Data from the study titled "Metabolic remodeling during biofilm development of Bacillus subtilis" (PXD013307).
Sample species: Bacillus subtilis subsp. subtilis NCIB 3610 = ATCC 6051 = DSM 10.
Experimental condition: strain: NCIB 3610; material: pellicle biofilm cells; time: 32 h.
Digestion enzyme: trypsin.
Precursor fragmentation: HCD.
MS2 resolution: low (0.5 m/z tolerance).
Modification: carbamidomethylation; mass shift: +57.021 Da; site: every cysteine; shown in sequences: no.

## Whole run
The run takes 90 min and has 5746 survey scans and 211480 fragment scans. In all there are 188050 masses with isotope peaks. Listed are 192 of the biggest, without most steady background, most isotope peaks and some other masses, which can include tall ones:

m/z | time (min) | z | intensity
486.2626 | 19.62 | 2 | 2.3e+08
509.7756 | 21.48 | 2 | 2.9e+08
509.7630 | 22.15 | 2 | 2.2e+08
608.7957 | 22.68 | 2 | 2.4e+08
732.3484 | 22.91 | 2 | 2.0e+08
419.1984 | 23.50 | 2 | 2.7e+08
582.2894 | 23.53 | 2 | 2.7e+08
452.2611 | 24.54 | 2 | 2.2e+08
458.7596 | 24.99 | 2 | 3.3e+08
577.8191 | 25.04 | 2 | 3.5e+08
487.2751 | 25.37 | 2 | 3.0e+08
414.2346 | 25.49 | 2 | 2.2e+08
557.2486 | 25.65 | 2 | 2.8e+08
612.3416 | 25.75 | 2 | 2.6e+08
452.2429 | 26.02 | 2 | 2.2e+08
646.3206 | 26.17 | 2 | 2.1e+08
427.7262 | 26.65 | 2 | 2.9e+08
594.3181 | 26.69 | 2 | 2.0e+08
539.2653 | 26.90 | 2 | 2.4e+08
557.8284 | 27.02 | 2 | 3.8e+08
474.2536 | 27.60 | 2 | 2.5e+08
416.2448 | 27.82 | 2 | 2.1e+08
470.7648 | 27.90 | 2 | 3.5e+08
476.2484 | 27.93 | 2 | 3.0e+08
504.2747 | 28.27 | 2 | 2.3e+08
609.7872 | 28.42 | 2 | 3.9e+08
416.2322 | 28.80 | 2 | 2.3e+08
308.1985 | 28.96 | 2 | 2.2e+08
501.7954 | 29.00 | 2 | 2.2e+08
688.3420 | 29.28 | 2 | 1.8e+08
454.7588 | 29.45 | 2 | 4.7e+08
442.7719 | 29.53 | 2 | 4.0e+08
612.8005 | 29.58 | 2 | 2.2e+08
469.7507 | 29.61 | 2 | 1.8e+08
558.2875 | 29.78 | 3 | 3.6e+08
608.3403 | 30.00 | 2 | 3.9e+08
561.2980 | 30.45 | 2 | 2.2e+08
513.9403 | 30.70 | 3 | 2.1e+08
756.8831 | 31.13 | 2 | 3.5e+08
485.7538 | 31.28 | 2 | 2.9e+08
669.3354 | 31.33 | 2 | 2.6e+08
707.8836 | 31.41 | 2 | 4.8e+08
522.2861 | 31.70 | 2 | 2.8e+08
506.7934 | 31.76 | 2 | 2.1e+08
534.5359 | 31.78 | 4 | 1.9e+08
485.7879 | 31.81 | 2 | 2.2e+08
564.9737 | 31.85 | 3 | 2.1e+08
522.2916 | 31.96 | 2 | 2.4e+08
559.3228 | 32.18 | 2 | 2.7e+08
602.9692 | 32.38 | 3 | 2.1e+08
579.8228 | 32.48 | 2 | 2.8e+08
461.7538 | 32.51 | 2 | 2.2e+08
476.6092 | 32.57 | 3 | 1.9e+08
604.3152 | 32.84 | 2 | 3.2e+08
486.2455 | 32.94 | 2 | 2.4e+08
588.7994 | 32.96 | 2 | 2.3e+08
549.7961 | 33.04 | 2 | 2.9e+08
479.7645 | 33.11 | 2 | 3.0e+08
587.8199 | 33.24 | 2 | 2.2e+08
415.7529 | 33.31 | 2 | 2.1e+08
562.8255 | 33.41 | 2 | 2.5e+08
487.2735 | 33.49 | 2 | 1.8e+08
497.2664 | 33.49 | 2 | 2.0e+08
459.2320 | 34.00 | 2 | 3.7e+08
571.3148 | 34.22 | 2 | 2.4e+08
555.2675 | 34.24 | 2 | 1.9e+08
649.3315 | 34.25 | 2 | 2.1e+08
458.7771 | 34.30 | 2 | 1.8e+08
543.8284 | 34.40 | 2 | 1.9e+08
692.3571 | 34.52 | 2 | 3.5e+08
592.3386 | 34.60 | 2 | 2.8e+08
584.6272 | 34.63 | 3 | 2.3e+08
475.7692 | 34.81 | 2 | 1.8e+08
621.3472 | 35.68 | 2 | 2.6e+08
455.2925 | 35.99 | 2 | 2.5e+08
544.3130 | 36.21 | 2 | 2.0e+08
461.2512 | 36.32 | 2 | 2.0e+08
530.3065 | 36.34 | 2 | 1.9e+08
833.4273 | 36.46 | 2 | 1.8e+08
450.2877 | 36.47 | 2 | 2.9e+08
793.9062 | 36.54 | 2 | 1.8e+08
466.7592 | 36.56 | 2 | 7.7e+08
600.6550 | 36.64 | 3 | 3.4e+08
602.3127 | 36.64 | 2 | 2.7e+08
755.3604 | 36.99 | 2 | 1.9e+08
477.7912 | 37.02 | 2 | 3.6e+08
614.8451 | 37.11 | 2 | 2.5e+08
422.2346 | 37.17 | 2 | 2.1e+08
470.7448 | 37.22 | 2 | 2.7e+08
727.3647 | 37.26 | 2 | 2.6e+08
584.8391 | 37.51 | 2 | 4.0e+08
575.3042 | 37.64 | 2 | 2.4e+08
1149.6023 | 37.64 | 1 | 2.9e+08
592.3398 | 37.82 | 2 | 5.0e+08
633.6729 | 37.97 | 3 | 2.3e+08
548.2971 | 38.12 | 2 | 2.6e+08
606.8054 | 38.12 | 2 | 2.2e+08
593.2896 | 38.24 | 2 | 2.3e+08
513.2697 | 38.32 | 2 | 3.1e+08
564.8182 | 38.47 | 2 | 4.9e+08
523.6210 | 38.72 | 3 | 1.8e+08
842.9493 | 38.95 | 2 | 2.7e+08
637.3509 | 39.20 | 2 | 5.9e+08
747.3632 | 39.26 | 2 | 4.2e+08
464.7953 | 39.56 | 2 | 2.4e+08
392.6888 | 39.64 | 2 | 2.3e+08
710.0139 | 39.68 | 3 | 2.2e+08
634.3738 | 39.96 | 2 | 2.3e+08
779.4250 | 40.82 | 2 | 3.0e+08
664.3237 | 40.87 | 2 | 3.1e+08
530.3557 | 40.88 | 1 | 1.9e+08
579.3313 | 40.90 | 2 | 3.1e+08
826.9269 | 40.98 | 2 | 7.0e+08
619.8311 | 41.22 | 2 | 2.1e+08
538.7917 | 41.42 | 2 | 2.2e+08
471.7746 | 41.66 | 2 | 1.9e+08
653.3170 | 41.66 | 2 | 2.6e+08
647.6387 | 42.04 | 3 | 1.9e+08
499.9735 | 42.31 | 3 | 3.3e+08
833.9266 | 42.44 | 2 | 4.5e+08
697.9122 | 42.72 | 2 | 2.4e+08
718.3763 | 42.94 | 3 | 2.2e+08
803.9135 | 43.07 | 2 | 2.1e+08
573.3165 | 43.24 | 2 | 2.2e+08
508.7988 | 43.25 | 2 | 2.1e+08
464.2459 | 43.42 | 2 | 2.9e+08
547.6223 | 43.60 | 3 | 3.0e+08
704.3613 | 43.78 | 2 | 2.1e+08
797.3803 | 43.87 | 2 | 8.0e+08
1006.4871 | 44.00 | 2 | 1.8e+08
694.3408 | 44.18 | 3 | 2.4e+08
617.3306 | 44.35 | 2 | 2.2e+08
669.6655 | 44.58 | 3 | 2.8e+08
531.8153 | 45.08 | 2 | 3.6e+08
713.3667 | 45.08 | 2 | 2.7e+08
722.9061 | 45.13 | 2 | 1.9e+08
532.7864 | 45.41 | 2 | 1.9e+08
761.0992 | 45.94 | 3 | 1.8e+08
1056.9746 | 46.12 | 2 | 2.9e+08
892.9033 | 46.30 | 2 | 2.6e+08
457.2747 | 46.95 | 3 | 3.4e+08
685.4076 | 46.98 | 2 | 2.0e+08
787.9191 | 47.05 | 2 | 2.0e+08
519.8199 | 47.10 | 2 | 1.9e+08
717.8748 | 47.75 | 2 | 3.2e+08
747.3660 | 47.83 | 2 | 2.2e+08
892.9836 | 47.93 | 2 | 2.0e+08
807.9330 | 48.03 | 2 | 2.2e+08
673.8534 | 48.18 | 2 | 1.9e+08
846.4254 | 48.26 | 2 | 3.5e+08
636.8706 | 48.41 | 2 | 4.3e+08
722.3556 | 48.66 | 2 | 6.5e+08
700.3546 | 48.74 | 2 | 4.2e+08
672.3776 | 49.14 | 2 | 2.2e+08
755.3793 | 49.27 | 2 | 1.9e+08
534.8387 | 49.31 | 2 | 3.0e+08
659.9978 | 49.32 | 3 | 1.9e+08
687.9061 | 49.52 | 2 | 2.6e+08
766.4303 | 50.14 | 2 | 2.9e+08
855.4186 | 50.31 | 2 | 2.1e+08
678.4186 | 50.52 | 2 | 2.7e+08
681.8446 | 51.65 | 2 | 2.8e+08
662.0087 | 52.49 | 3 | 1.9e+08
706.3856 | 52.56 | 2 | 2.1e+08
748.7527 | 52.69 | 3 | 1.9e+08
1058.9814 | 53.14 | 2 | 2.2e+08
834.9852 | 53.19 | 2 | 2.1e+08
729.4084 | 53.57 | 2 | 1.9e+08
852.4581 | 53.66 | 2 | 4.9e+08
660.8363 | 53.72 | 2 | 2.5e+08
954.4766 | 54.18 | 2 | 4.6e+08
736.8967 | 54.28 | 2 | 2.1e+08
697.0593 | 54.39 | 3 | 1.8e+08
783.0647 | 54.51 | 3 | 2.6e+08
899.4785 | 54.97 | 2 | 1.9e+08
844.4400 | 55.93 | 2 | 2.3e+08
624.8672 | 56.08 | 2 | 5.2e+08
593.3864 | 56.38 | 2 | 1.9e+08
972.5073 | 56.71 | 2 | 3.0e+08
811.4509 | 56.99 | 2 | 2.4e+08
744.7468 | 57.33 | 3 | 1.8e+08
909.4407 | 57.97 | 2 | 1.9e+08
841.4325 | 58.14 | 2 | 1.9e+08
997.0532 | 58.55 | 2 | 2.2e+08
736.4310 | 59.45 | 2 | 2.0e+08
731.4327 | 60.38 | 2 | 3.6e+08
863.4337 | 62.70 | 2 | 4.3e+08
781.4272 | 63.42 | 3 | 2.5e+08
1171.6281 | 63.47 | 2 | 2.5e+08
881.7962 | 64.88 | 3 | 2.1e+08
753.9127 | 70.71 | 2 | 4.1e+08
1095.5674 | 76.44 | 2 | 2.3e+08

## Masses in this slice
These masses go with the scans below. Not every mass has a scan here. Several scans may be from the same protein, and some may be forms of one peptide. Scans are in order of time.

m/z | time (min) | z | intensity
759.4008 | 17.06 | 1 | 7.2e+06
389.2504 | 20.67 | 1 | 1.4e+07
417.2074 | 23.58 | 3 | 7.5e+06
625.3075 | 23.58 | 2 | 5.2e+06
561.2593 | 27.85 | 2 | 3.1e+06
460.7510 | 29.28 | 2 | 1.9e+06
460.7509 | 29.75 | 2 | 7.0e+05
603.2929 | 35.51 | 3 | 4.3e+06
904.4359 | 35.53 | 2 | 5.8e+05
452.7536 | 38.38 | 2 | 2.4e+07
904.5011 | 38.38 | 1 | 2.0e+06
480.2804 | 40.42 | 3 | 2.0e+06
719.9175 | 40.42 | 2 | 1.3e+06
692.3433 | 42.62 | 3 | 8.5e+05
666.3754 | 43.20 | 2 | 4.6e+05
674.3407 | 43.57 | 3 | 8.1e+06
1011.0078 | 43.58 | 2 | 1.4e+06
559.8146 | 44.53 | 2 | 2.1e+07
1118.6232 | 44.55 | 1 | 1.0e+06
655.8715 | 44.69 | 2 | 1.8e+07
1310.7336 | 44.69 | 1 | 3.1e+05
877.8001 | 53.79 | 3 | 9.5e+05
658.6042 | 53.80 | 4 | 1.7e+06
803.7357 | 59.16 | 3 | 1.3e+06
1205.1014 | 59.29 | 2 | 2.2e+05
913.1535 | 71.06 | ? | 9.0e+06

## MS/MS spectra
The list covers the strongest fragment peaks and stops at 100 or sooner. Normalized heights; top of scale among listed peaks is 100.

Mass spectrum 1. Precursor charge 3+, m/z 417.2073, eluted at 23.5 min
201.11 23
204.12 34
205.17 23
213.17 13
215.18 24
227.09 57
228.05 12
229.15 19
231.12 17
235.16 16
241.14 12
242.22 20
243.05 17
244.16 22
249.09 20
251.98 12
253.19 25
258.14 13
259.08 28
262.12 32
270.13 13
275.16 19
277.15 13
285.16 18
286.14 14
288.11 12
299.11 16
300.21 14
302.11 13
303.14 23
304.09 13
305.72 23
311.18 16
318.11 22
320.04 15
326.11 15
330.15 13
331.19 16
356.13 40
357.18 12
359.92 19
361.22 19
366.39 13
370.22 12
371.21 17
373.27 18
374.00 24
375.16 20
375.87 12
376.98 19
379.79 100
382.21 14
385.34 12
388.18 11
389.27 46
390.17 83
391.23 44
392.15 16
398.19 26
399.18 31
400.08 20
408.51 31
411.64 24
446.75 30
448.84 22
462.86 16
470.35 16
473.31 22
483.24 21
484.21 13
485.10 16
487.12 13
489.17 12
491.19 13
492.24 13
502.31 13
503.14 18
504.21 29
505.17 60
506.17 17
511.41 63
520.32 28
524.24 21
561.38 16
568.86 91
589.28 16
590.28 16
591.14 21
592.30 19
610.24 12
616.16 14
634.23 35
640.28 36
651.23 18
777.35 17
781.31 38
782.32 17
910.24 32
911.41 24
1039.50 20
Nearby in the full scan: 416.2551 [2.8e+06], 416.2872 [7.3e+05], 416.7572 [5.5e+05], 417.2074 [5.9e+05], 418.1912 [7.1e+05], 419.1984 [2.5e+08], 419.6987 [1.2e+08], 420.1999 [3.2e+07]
Explained peaks: [(285.16, "y2-H2O"), (303.14, "y2"), (373.27, "b6^2+"), (379.79, "y9^3+"), (390.17, "y3"), (505.17, "y4"), (506.17, "y4 M+1"), (520.32, "y8^2+"), (568.86, "y9^2+"), (616.16, "b5"), (634.23, "y5"), (781.31, "y6"), (782.32, "y6 M+1"), (910.24, "y7"), (911.41, "y7 M+1"), (1039.50, "y8")]
Assignment: LPEEFEDSRK
Posterior probability: 0.99
Protein: ATP phosphoribosyltransferase (hisG, O34520)

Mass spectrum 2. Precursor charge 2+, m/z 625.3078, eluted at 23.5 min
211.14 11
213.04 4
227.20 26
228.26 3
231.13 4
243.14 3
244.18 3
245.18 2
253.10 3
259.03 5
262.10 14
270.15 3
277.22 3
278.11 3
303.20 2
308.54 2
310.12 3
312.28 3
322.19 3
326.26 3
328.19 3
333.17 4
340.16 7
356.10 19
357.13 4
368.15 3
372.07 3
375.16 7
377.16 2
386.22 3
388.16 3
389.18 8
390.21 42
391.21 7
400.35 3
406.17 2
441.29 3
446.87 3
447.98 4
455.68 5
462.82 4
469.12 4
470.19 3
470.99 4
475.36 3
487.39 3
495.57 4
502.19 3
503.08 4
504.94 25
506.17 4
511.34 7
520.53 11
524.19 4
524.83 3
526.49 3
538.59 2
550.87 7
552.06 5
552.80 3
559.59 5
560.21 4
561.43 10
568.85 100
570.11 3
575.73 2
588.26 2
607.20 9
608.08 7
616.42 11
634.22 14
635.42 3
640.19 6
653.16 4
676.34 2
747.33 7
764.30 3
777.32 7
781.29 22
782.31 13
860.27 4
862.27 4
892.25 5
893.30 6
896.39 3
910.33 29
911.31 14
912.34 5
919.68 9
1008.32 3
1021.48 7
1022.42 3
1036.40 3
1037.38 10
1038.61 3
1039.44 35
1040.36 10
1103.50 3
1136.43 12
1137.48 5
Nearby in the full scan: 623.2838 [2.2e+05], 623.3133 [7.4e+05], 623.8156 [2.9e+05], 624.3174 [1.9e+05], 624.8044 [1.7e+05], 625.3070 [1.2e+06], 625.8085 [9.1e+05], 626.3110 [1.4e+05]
The same neutral mass as scan 1, at another charge and at about the same time. Shared peaks include scan 1's y2, y3, y5, y6, y7, y8, y8^2+ and y9^2+.
Explained peaks: [(211.14, "b2"), (303.20, "y2"), (322.19, "b3-H2O"), (340.16, "b3"), (390.21, "y3"), (469.12, "b4"), (520.53, "y8^2+"), (568.85, "y9^2+"), (616.42, "precursor-H2O^2+"), (634.22, "y5"), (764.30, "y6-NH3"), (781.29, "y6"), (782.31, "y6 M+1"), (860.27, "b7"), (893.30, "y7-NH3"), (910.33, "y7"), (911.31, "y7 M+1"), (1039.44, "y8"), (1040.36, "y8 M+1"), (1103.50, "b9"), (1136.43, "y9"), (1137.48, "y9 M+1")]
Assignment: LPEEFEDSRK
Posterior probability: 0.99
Protein: ATP phosphoribosyltransferase (hisG, O34520)

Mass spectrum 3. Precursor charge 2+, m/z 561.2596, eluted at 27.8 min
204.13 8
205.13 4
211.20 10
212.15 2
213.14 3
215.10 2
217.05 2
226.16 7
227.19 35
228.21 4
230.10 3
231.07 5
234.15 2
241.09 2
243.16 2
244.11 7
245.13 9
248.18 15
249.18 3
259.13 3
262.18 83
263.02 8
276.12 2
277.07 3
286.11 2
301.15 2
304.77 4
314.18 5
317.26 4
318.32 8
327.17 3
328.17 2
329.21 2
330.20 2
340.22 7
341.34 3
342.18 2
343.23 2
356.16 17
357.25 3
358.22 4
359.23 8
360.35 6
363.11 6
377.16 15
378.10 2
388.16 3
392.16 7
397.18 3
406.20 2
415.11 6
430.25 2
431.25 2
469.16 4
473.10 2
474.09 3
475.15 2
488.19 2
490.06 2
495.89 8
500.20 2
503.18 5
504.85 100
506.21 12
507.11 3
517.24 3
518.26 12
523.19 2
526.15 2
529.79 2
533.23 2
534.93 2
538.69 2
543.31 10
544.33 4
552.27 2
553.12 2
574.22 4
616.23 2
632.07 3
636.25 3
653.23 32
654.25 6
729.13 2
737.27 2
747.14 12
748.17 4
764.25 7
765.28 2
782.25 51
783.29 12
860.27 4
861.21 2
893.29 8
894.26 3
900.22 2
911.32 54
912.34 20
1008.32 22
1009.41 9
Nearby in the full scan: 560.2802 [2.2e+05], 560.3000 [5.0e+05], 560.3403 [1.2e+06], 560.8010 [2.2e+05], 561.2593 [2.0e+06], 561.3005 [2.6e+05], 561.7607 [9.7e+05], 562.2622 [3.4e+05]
Compared with scan 1, the neutral mass is about 128.10 Da lighter. Shared peaks include scan 1's b5. Shifted by that mass: scan 1's y3 to 262.18 (y2 here), y4 to 377.16 (y3 here), y5 to 506.21 (y4 here), y6 to 653.23 (y5 here), y7 to 782.25 (y6 here).
Explained peaks: [(211.20, "b2"), (244.11, "y2-H2O"), (245.13, "y2-NH3"), (262.18, "y2"), (318.32, "y5-H2O^2+"), (340.22, "b3"), (359.23, "y3-H2O"), (377.16, "y3"), (378.10, "y3 M+1"), (469.16, "b4"), (488.19, "y4-H2O"), (495.89, "y8-H2O^2+"), (504.85, "y8^2+"), (506.21, "y4"), (507.11, "y4 M+1"), (616.23, "b5"), (636.25, "y5-NH3"), (653.23, "y5"), (654.25, "y5 M+1"), (764.25, "y6-H2O"), (782.25, "y6"), (783.29, "y6 M+1"), (860.27, "b7"), (861.21, "b7 M+1"), (893.29, "y7-H2O"), (911.32, "y7"), (912.34, "y7 M+1"), (1008.32, "y8"), (1009.41, "y8 M+1")]
Assignment: LPEEFEDSR
Posterior probability: 0.99
Protein: ATP phosphoribosyltransferase (hisG, O34520)

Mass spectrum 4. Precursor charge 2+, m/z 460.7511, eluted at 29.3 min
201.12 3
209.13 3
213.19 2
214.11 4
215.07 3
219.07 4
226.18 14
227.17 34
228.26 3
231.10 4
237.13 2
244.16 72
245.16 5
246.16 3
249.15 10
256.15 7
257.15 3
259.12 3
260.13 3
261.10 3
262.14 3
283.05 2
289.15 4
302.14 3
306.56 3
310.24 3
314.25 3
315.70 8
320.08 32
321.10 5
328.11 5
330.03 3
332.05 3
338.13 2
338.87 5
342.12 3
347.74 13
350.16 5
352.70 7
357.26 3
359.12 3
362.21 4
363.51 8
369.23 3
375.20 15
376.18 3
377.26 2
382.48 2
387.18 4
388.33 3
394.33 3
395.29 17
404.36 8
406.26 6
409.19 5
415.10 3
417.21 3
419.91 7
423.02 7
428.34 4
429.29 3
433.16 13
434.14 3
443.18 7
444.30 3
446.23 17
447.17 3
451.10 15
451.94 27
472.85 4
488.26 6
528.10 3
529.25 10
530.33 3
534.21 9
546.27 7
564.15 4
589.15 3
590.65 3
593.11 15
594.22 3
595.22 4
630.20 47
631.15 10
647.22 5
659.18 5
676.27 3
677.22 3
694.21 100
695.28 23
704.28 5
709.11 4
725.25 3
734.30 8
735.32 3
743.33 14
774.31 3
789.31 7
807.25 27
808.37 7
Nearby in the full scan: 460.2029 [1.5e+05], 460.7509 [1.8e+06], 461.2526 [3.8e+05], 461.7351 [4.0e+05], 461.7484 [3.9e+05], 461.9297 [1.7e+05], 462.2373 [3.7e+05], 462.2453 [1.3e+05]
Explained peaks: [(209.13, "b2-H2O"), (226.18, "y2-H2O"), (227.17, "b2"), (244.16, "y2"), (310.24, "b3-H2O"), (347.74, "y6^2+"), (375.20, "y3"), (376.18, "y3 M+1"), (395.29, "y7-H2O^2+"), (446.23, "y4"), (447.17, "y4 M+1"), (451.94, "precursor-H2O^2+"), (546.27, "b5"), (676.27, "y6-H2O"), (694.21, "y6"), (695.28, "y6 M+1"), (774.31, "b7"), (807.25, "y7"), (808.37, "y7 M+1")]
Assignment: LLTM[+15.9949]AMPK
Posterior probability: 0.99
Protein: ATP phosphoribosyltransferase (hisG, O34520)

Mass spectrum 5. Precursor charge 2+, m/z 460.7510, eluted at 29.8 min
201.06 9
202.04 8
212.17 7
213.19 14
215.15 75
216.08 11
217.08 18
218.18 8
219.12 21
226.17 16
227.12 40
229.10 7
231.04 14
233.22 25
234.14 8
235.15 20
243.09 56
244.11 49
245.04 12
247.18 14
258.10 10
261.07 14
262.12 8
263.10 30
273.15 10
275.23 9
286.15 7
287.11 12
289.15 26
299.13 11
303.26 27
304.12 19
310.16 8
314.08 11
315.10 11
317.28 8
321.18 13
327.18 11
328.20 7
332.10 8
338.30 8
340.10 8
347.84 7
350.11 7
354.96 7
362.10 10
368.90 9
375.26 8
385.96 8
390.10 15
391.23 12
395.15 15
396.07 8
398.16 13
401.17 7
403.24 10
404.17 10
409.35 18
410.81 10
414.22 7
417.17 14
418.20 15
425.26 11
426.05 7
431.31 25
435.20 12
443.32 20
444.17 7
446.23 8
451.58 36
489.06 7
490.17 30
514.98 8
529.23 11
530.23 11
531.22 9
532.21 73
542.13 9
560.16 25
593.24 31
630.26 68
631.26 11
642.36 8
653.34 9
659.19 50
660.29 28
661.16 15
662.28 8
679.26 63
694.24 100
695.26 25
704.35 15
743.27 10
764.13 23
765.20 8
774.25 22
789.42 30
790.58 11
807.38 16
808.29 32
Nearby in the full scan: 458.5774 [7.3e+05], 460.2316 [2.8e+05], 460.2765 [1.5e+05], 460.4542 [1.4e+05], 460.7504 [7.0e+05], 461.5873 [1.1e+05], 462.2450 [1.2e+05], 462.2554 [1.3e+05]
Explained peaks: [(227.12, "b2"), (310.16, "b3-H2O"), (328.20, "b3"), (451.58, "precursor-H2O^2+"), (593.24, "y5"), (694.24, "y6"), (695.26, "y6 M+1"), (774.25, "b7"), (807.38, "y7")]
Assignment: LLTMAM[+15.9949]PK
Posterior probability: 0.50
Could also be: LLTM[+15.9949]AMPK, probability 0.50
The fragments leave the site open.
Protein: ATP phosphoribosyltransferase (hisG, O34520)

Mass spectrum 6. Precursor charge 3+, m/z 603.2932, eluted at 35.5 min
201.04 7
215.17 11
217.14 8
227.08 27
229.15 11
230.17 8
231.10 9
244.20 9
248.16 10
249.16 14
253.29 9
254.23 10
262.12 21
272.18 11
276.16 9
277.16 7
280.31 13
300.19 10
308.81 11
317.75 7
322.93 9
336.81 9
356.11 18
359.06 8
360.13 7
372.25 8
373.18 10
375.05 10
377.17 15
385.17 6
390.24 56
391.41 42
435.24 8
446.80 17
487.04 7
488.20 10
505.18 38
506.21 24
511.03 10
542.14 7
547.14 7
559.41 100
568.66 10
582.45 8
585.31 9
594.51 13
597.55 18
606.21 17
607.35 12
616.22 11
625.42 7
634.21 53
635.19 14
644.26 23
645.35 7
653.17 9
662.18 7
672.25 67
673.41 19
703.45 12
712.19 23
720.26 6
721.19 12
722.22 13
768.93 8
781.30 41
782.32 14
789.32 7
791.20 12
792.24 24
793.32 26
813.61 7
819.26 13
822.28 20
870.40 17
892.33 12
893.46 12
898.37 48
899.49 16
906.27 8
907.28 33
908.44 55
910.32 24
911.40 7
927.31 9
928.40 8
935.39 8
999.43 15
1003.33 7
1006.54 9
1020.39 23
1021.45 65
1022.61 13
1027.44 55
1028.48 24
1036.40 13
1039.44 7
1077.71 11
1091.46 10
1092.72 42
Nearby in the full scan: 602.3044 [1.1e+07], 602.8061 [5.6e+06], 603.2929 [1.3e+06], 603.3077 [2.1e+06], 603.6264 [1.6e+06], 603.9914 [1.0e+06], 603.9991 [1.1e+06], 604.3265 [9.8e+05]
Against scan 2, this peptide measures about 558.26 Da heavier. Shared peaks include scan 2's y3, y5, y6, y7, y8 and y9^2+. Shifted by that mass: scan 2's b3 to 898.37 (b8 here), b4 to 1027.44 (b9 here).
Explained peaks: [(317.75, "y5^2+"), (336.81, "b6^2+"), (373.18, "y3-NH3"), (375.05, "a4"), (390.24, "y3"), (488.20, "y4-NH3"), (505.18, "y4"), (542.14, "b5-NH3"), (568.66, "y9^2+"), (597.55, "precursor-H2O^3+"), (616.22, "y5-H2O or y10-H2O^2+"), (625.42, "y10^2+"), (634.21, "y5"), (635.19, "y5 M+1"), (672.25, "b6"), (673.41, "b6 M+1"), (703.45, "y11^2+"), (781.30, "y6"), (782.32, "y6 M+1"), (813.61, "y13^2+"), (898.37, "b8"), (899.49, "b8 M+1"), (910.32, "y7"), (911.40, "y7 M+1"), (1027.44, "b9"), (1028.48, "b9 M+1"), (1039.44, "y8")]
Assignment: [-17.0265]-QAGYRLPEEFEDSRK
Posterior probability: 0.99
Protein: ATP phosphoribosyltransferase (hisG, O34520)

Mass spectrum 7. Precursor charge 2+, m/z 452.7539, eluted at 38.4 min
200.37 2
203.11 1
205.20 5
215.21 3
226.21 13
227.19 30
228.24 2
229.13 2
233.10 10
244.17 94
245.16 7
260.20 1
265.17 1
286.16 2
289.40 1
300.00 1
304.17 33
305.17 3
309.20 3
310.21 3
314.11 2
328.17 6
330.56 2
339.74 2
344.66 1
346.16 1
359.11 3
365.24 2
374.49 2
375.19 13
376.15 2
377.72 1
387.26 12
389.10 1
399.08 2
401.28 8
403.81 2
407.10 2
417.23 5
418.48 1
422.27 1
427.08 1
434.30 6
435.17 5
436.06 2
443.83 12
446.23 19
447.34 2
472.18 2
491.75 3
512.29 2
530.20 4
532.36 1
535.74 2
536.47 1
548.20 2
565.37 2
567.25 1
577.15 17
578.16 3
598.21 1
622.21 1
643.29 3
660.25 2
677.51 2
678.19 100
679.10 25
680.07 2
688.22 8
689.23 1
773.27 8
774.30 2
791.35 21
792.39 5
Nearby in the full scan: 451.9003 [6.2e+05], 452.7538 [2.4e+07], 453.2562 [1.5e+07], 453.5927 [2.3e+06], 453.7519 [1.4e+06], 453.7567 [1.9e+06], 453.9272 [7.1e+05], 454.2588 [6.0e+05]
Relative to scan 4, this peptide measures about 15.99 Da lighter. Recurring here: scan 4's b2, y2, y3 and y4. Shifted by that mass, divided by the ion's charge: that scan's b5 to 530.20, y6 to 678.19, y6^2+ to 339.74, y7 to 791.35.
Explained peaks: [(226.21, "y2-H2O"), (227.19, "b2"), (244.17, "y2"), (328.17, "b3"), (339.74, "y6^2+"), (375.19, "y3"), (376.15, "y3 M+1"), (387.26, "y7-H2O^2+"), (443.83, "precursor-H2O^2+"), (446.23, "y4"), (447.34, "y4 M+1"), (530.20, "b5"), (577.15, "y5"), (578.16, "y5 M+1"), (643.29, "b6-H2O"), (678.19, "y6"), (679.10, "y6 M+1"), (773.27, "y7-H2O"), (791.35, "y7"), (792.39, "y7 M+1")]
Assignment: LLTMAMPK
Posterior probability: 0.99
Protein: ATP phosphoribosyltransferase (hisG, O34520)

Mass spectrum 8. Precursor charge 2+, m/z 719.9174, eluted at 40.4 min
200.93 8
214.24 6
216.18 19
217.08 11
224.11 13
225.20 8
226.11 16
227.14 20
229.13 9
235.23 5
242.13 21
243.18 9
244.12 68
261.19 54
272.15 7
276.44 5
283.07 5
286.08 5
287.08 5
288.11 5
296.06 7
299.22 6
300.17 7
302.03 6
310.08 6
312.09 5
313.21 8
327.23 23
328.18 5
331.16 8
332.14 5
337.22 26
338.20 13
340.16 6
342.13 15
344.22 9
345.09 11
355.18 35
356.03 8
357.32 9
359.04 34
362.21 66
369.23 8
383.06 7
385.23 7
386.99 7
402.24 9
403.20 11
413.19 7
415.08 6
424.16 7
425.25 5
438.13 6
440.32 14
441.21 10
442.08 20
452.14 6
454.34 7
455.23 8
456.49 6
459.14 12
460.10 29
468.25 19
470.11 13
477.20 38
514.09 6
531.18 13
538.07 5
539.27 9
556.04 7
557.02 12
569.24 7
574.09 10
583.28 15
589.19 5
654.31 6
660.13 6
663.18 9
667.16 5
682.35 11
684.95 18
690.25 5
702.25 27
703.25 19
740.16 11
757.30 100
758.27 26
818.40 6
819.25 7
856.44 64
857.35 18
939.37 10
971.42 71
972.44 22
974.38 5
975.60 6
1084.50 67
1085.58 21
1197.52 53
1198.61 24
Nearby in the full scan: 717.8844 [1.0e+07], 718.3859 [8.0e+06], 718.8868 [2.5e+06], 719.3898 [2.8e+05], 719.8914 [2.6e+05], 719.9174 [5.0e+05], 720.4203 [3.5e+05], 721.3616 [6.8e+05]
Explained peaks: [(214.24, "a2"), (224.11, "b2-H2O"), (242.13, "b2"), (288.11, "y2"), (327.23, "a3"), (337.22, "b3-H2O"), (355.18, "b3"), (356.03, "b3 M+1"), (385.23, "y3-NH3"), (402.24, "y3"), (440.32, "a4"), (468.25, "b4"), (477.20, "y8-H2O^2+"), (531.18, "y4"), (583.28, "b5"), (660.13, "y5"), (682.35, "b6"), (757.30, "y6"), (758.27, "y6 M+1"), (856.44, "y7"), (857.35, "y7 M+1"), (971.42, "y8"), (972.44, "y8 M+1"), (1084.50, "y9"), (1085.58, "y9 M+1"), (1197.52, "y10"), (1198.61, "y10 M+1")]
Assignment: KLIIDVPEENLR
Posterior probability: 0.99
Protein: ATP phosphoribosyltransferase (hisG, O34520)

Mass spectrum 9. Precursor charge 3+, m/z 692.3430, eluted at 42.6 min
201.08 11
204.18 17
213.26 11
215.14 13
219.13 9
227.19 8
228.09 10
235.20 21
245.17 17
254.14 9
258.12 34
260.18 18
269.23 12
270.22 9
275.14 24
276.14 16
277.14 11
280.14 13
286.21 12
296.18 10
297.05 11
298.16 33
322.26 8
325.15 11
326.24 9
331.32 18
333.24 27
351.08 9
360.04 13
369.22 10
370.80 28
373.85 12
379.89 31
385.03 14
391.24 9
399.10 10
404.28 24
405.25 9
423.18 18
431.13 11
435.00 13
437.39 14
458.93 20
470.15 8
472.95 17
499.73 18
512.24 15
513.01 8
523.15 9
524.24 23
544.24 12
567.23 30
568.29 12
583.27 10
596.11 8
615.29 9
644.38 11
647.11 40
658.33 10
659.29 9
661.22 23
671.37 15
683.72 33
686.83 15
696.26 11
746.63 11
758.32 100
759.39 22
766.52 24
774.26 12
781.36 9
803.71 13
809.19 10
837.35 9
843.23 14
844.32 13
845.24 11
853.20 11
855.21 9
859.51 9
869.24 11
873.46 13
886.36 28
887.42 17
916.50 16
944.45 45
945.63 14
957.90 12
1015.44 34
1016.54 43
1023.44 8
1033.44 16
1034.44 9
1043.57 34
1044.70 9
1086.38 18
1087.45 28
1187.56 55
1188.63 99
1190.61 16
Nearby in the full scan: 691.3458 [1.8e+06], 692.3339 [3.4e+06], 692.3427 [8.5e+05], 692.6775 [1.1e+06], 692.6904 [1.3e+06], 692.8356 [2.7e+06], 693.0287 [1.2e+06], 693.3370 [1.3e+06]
Explained peaks: [(204.18, "y2"), (275.14, "y3"), (360.04, "b3"), (512.24, "y11^2+"), (544.24, "y6"), (661.22, "b6"), (758.32, "y15^2+"), (766.52, "b14^2+"), (886.36, "y10"), (887.42, "y10 M+1"), (1023.44, "y11")]
Assignment: PM[+15.9949]DVTTYVEHGVADVGIAGK
Posterior probability: 0.99
Protein: ATP phosphoribosyltransferase (hisG, O34520)

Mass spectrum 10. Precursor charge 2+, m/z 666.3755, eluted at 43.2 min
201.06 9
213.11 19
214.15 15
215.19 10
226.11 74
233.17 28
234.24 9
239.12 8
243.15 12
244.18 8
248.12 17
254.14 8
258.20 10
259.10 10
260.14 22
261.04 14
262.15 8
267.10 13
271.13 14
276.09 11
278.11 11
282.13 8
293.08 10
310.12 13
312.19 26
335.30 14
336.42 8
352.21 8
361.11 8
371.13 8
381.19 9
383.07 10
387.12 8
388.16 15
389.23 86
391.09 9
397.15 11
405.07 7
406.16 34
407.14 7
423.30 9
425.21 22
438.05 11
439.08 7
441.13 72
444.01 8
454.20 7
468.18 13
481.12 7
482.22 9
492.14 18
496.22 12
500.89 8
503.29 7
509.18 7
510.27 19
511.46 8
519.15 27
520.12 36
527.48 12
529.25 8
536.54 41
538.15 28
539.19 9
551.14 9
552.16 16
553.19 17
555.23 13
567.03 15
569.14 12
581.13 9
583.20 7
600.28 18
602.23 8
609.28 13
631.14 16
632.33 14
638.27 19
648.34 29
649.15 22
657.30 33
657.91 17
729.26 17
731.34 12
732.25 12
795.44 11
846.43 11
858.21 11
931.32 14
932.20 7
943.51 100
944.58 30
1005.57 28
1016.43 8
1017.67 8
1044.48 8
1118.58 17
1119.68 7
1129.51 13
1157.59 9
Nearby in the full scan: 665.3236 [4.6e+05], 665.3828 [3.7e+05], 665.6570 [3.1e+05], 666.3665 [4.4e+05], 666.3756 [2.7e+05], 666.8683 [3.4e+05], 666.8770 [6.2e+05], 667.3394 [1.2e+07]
Explained peaks: [(271.13, "y2-NH3"), (310.12, "b3-NH3"), (503.29, "y9^2+"), (529.25, "y5"), (600.28, "y6"), (657.30, "precursor-H2O^2+"), (729.26, "y7"), (931.32, "b9"), (932.20, "b9 M+1"), (1005.57, "y9"), (1044.48, "b10"), (1118.58, "y10"), (1119.68, "y10 M+1"), (1157.59, "b11")]
Assignment: GRIFEEAAGLLR
Posterior probability: 0.99
Protein: ATP phosphoribosyltransferase (hisG, O34520)

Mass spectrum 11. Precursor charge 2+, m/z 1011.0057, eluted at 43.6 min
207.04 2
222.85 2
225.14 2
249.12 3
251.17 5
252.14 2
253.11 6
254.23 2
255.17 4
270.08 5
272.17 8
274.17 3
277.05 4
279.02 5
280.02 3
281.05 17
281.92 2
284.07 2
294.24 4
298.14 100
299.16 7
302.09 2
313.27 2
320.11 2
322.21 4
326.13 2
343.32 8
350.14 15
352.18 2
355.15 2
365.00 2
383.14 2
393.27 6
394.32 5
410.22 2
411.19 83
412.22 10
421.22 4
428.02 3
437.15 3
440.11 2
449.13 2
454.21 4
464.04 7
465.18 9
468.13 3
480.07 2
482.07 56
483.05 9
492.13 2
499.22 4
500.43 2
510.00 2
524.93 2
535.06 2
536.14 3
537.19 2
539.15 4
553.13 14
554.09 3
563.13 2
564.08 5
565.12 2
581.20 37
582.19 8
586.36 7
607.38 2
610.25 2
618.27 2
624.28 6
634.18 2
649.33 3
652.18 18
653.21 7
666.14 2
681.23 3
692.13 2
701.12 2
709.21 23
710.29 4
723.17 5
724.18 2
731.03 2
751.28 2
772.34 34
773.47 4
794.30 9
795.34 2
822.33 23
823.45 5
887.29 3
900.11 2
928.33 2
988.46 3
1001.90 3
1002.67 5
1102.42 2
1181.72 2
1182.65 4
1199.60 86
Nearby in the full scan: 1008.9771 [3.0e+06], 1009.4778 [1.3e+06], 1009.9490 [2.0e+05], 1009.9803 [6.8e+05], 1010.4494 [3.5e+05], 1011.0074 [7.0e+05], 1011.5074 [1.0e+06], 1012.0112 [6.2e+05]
Explained peaks: [(255.17, "y2-NH3"), (270.08, "a2"), (272.17, "y2"), (281.05, "b2-NH3"), (298.14, "b2"), (326.13, "y3-NH3"), (343.32, "y3"), (393.27, "b3-H2O"), (411.19, "b3"), (412.22, "b3 M+1"), (454.21, "a4"), (464.04, "b4-H2O"), (465.18, "b4-NH3"), (482.07, "b4"), (483.05, "b4 M+1"), (499.22, "y5"), (553.13, "a5"), (563.13, "b5-H2O"), (581.20, "b5"), (582.19, "b5 M+1"), (586.36, "y6"), (624.28, "a6"), (634.18, "b6-H2O"), (652.18, "b6"), (653.21, "b6 M+1"), (681.23, "a7"), (709.21, "b7"), (710.29, "b7 M+1"), (772.34, "y7"), (773.47, "y7 M+1"), (794.30, "a8"), (822.33, "b8"), (823.45, "b8 M+1"), (887.29, "y8"), (988.46, "y9"), (1199.60, "y11")]
Assignment: CHLAVAGLPNTDWSGVAPR
Posterior probability: 0.99
Protein: ATP phosphoribosyltransferase (hisG, O34520)

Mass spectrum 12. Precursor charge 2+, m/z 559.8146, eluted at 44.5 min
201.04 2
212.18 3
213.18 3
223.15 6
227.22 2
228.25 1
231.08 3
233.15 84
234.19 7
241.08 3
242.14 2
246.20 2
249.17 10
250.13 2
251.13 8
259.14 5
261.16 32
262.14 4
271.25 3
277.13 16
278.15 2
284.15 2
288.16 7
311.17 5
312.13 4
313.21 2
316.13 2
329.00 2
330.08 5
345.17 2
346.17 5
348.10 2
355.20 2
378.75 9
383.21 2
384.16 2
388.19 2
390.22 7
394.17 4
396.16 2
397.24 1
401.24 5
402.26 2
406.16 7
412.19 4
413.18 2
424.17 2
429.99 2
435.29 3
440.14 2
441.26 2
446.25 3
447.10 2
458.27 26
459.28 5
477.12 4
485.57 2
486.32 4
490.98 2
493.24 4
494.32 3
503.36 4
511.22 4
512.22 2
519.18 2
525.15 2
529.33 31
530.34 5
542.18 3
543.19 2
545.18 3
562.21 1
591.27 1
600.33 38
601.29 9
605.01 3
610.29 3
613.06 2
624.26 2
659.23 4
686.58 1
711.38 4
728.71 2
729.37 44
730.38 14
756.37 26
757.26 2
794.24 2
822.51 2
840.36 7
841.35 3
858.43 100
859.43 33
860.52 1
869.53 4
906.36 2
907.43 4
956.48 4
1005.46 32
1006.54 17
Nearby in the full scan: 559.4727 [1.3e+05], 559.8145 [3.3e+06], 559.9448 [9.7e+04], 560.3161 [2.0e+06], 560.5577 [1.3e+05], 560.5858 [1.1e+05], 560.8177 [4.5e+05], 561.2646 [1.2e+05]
Against scan 10, this peptide measures about 213.12 Da lighter. The peaks in common include scan 10's y5, y6, y7 and y9.
Explained peaks: [(233.15, "a2"), (261.16, "b2"), (288.16, "y2"), (390.22, "b3"), (401.24, "y3"), (402.26, "y3 M+1"), (441.26, "y4-NH3"), (458.27, "y4"), (459.28, "y4 M+1"), (519.18, "b4"), (529.33, "y5"), (530.34, "y5 M+1"), (600.33, "y6"), (601.29, "y6 M+1"), (711.38, "y7-H2O"), (729.37, "y7"), (730.38, "y7 M+1"), (840.36, "y8-H2O"), (858.43, "y8"), (859.43, "y8 M+1"), (1005.46, "y9"), (1006.54, "y9 M+1")]
Assignment: IFEEAAGLLR
Posterior probability: 0.99
Protein: ATP phosphoribosyltransferase (hisG, O34520)

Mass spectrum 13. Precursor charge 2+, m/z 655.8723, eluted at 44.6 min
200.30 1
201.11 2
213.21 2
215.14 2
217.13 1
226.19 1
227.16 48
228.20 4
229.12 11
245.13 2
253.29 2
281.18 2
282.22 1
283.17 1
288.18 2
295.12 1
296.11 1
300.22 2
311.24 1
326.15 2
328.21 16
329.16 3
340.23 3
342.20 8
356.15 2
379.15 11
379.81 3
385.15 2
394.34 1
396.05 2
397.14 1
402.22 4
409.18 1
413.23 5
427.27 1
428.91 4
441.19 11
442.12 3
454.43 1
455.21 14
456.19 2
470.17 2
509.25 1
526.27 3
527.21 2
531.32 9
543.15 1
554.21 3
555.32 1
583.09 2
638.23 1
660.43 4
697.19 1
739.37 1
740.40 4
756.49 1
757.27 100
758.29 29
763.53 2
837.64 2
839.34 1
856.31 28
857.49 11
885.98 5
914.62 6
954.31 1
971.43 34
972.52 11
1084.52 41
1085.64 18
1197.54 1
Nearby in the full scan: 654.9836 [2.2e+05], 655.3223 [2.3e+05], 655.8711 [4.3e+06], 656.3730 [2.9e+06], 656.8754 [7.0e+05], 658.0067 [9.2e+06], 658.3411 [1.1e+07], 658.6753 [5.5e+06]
Compared with scan 8, this peptide measures about 128.09 Da lighter. Recurring here: that scan's y2, y3, y4, y5, y6, y7, y8 and y9. Moved by the same mass: scan 8's b3 to 227.16 (b2 here), b4 to 340.23 (b3 here), b5 to 455.21 (b4 here), b6 to 554.21 (b5 here).
Explained peaks: [(227.16, "b2"), (288.18, "y2"), (340.23, "b3"), (379.15, "y6^2+"), (402.22, "y3"), (428.91, "y7^2+"), (455.21, "b4"), (456.19, "b4 M+1"), (526.27, "a5"), (531.32, "y4"), (554.21, "b5"), (660.43, "y5"), (740.40, "y6-NH3"), (757.27, "y6"), (758.29, "y6 M+1"), (856.31, "y7"), (857.49, "y7 M+1"), (971.43, "y8"), (972.52, "y8 M+1"), (1084.52, "y9"), (1085.64, "y9 M+1")]
Assignment: LIIDVPEENLR
Posterior probability: 0.99
Protein: ATP phosphoribosyltransferase (hisG, O34520)

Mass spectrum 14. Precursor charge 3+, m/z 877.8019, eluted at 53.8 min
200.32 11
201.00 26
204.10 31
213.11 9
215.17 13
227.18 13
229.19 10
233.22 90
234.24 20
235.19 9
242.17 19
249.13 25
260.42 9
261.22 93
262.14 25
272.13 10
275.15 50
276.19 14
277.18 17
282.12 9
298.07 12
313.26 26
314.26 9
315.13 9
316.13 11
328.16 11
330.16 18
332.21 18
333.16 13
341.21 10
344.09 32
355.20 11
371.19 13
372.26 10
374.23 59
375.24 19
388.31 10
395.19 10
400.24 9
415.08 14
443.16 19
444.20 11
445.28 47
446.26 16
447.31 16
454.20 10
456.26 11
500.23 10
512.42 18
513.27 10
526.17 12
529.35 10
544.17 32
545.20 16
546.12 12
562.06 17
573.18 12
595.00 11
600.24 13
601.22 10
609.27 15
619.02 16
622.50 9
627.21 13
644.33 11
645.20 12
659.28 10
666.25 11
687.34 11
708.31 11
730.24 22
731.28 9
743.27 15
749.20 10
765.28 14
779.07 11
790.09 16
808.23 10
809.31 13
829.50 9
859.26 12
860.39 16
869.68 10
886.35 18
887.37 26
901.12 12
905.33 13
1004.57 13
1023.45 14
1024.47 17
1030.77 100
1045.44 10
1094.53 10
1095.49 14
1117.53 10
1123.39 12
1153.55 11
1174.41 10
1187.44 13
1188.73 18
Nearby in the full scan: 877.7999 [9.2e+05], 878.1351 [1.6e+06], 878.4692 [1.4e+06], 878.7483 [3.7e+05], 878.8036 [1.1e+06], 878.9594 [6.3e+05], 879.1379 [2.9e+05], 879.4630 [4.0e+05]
Relative to scan 9, the neutral mass is about 556.38 Da heavier. Recurring here: that scan's y2, y3, y6 and y11.
Explained peaks: [(204.10, "y2"), (233.22, "a2"), (261.22, "b2"), (275.15, "y3"), (371.19, "y4-NH3"), (374.23, "b3"), (375.24, "b3 M+1"), (388.31, "y4"), (445.28, "y5 or b4"), (544.17, "y6"), (609.27, "b11^2+"), (659.28, "y7"), (829.50, "y9"), (1023.45, "y11"), (1094.53, "y21^2+ or b20^2+")]
Assignment: FILAKPMDVTTYVEHGVADVGIAGK
Posterior probability: 0.99
Protein: ATP phosphoribosyltransferase (hisG, O34520)

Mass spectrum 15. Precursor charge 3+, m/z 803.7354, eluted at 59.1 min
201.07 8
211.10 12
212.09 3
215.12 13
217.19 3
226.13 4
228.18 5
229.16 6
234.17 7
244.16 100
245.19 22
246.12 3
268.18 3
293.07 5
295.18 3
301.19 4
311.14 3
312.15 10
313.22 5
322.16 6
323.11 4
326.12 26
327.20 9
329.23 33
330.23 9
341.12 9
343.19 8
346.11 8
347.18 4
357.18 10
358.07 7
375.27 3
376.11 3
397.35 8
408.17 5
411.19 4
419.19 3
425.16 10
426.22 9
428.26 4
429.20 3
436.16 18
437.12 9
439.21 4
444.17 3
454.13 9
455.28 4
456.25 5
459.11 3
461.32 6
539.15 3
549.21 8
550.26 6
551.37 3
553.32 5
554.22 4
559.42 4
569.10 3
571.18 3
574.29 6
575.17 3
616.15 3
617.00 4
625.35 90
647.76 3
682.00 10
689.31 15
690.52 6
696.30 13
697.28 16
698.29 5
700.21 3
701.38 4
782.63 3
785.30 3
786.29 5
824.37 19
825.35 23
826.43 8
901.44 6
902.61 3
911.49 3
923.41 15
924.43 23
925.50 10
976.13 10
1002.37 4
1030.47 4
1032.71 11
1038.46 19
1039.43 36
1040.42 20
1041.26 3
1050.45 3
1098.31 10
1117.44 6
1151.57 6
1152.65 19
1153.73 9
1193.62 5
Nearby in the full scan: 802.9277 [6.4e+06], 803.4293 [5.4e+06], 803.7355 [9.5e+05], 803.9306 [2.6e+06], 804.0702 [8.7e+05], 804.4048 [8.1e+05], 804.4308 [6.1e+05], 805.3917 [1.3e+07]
Explained peaks: [(215.12, "b2"), (234.17, "y2"), (329.23, "y3-H2O"), (346.11, "b3"), (459.11, "b4"), (461.32, "y4"), (574.29, "y5"), (575.17, "y5 M+1"), (689.31, "y6"), (901.44, "y8"), (902.61, "y8 M+1"), (911.49, "y15^2+"), (976.13, "y16^2+"), (1002.37, "b8"), (1030.47, "y9"), (1032.71, "y17^2+"), (1098.31, "y18^2+"), (1117.44, "b9"), (1193.62, "y10")]
Assignment: DVMLEEERDVYEVLDLNISK
Posterior probability: 0.99
Protein: ATP phosphoribosyltransferase (hisG, O34520)

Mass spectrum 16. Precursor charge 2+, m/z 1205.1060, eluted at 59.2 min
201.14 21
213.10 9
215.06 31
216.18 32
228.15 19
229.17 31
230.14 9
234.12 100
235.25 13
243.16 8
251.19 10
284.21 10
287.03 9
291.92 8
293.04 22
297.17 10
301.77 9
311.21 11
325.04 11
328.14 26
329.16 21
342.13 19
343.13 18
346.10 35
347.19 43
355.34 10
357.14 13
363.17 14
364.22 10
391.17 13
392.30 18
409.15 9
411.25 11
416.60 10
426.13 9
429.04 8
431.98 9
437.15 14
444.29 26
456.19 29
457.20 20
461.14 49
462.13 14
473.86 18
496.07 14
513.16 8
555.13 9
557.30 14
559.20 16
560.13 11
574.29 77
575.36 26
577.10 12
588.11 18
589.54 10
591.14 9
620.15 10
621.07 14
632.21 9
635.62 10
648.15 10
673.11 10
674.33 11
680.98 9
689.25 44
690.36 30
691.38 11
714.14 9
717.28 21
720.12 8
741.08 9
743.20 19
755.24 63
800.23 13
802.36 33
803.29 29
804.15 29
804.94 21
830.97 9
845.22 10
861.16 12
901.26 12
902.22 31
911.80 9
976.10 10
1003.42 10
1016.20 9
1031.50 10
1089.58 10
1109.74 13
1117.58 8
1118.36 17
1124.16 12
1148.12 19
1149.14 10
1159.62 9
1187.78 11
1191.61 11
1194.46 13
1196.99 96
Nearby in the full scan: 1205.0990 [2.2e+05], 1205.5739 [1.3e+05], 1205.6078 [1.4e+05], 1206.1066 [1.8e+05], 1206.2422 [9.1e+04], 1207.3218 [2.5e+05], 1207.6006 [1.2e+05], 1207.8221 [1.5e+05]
Same neutral mass as scan 15, at another charge and at about the same time. The peaks in common include that scan's b2, b3, b9, y2, y4, y5, y6 and y16^2+.
Explained peaks: [(215.06, "b2"), (234.12, "y2"), (328.14, "b3-H2O"), (346.10, "b3"), (347.19, "y3"), (461.14, "y4"), (462.13, "y4 M+1"), (557.30, "y5-NH3"), (574.29, "y5"), (575.36, "y5 M+1"), (689.25, "y6"), (717.28, "b6"), (755.24, "b12^2+"), (802.36, "y7"), (976.10, "y16^2+"), (1117.58, "b9"), (1196.99, "precursor-NH3^2+")]
Assignment: DVMLEEERDVYEVLDLNISK
Posterior probability: 0.90
Protein: ATP phosphoribosyltransferase (hisG, O34520)

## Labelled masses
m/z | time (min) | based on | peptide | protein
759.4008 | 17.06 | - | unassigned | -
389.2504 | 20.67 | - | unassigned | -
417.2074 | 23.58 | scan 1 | LPEEFEDSRK | hisG
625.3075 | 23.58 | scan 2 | LPEEFEDSRK | hisG
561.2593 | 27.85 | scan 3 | LPEEFEDSR | hisG
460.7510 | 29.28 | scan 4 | LLTM[+15.9949]AMPK | hisG
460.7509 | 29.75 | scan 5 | LLTMAM[+15.9949]PK (site uncertain) | hisG
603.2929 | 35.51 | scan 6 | [-17.0265]-QAGYRLPEEFEDSRK | hisG
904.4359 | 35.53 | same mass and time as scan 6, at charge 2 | [-17.0265]-QAGYRLPEEFEDSRK | hisG
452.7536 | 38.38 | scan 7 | LLTMAMPK | hisG
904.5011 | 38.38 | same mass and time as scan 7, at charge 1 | LLTMAMPK | hisG
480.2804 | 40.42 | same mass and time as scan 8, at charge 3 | KLIIDVPEENLR | hisG
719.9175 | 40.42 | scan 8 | KLIIDVPEENLR | hisG
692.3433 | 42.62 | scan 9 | PM[+15.9949]DVTTYVEHGVADVGIAGK | hisG
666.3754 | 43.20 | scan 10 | GRIFEEAAGLLR | hisG
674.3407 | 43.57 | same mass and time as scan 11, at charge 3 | CHLAVAGLPNTDWSGVAPR | hisG
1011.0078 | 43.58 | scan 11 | CHLAVAGLPNTDWSGVAPR | hisG
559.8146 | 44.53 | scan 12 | IFEEAAGLLR | hisG
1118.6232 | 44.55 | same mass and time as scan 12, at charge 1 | IFEEAAGLLR | hisG
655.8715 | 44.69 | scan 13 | LIIDVPEENLR | hisG
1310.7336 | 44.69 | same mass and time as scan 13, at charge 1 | LIIDVPEENLR | hisG
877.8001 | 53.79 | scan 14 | FILAKPMDVTTYVEHGVADVGIAGK | hisG
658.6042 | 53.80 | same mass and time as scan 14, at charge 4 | FILAKPMDVTTYVEHGVADVGIAGK | hisG
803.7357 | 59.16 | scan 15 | DVMLEEERDVYEVLDLNISK | hisG
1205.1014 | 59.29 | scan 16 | DVMLEEERDVYEVLDLNISK | hisG
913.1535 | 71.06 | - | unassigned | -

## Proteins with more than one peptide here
- Scans 1, 2, 3, 4, 5, 6, 7, 8, 9, 10, 11, 12, 13, 14, 15 and 16: 12 peptides of ATP phosphoribosyltransferase (hisG, O34520). These scans cover residues 4-113 of its 213 residues.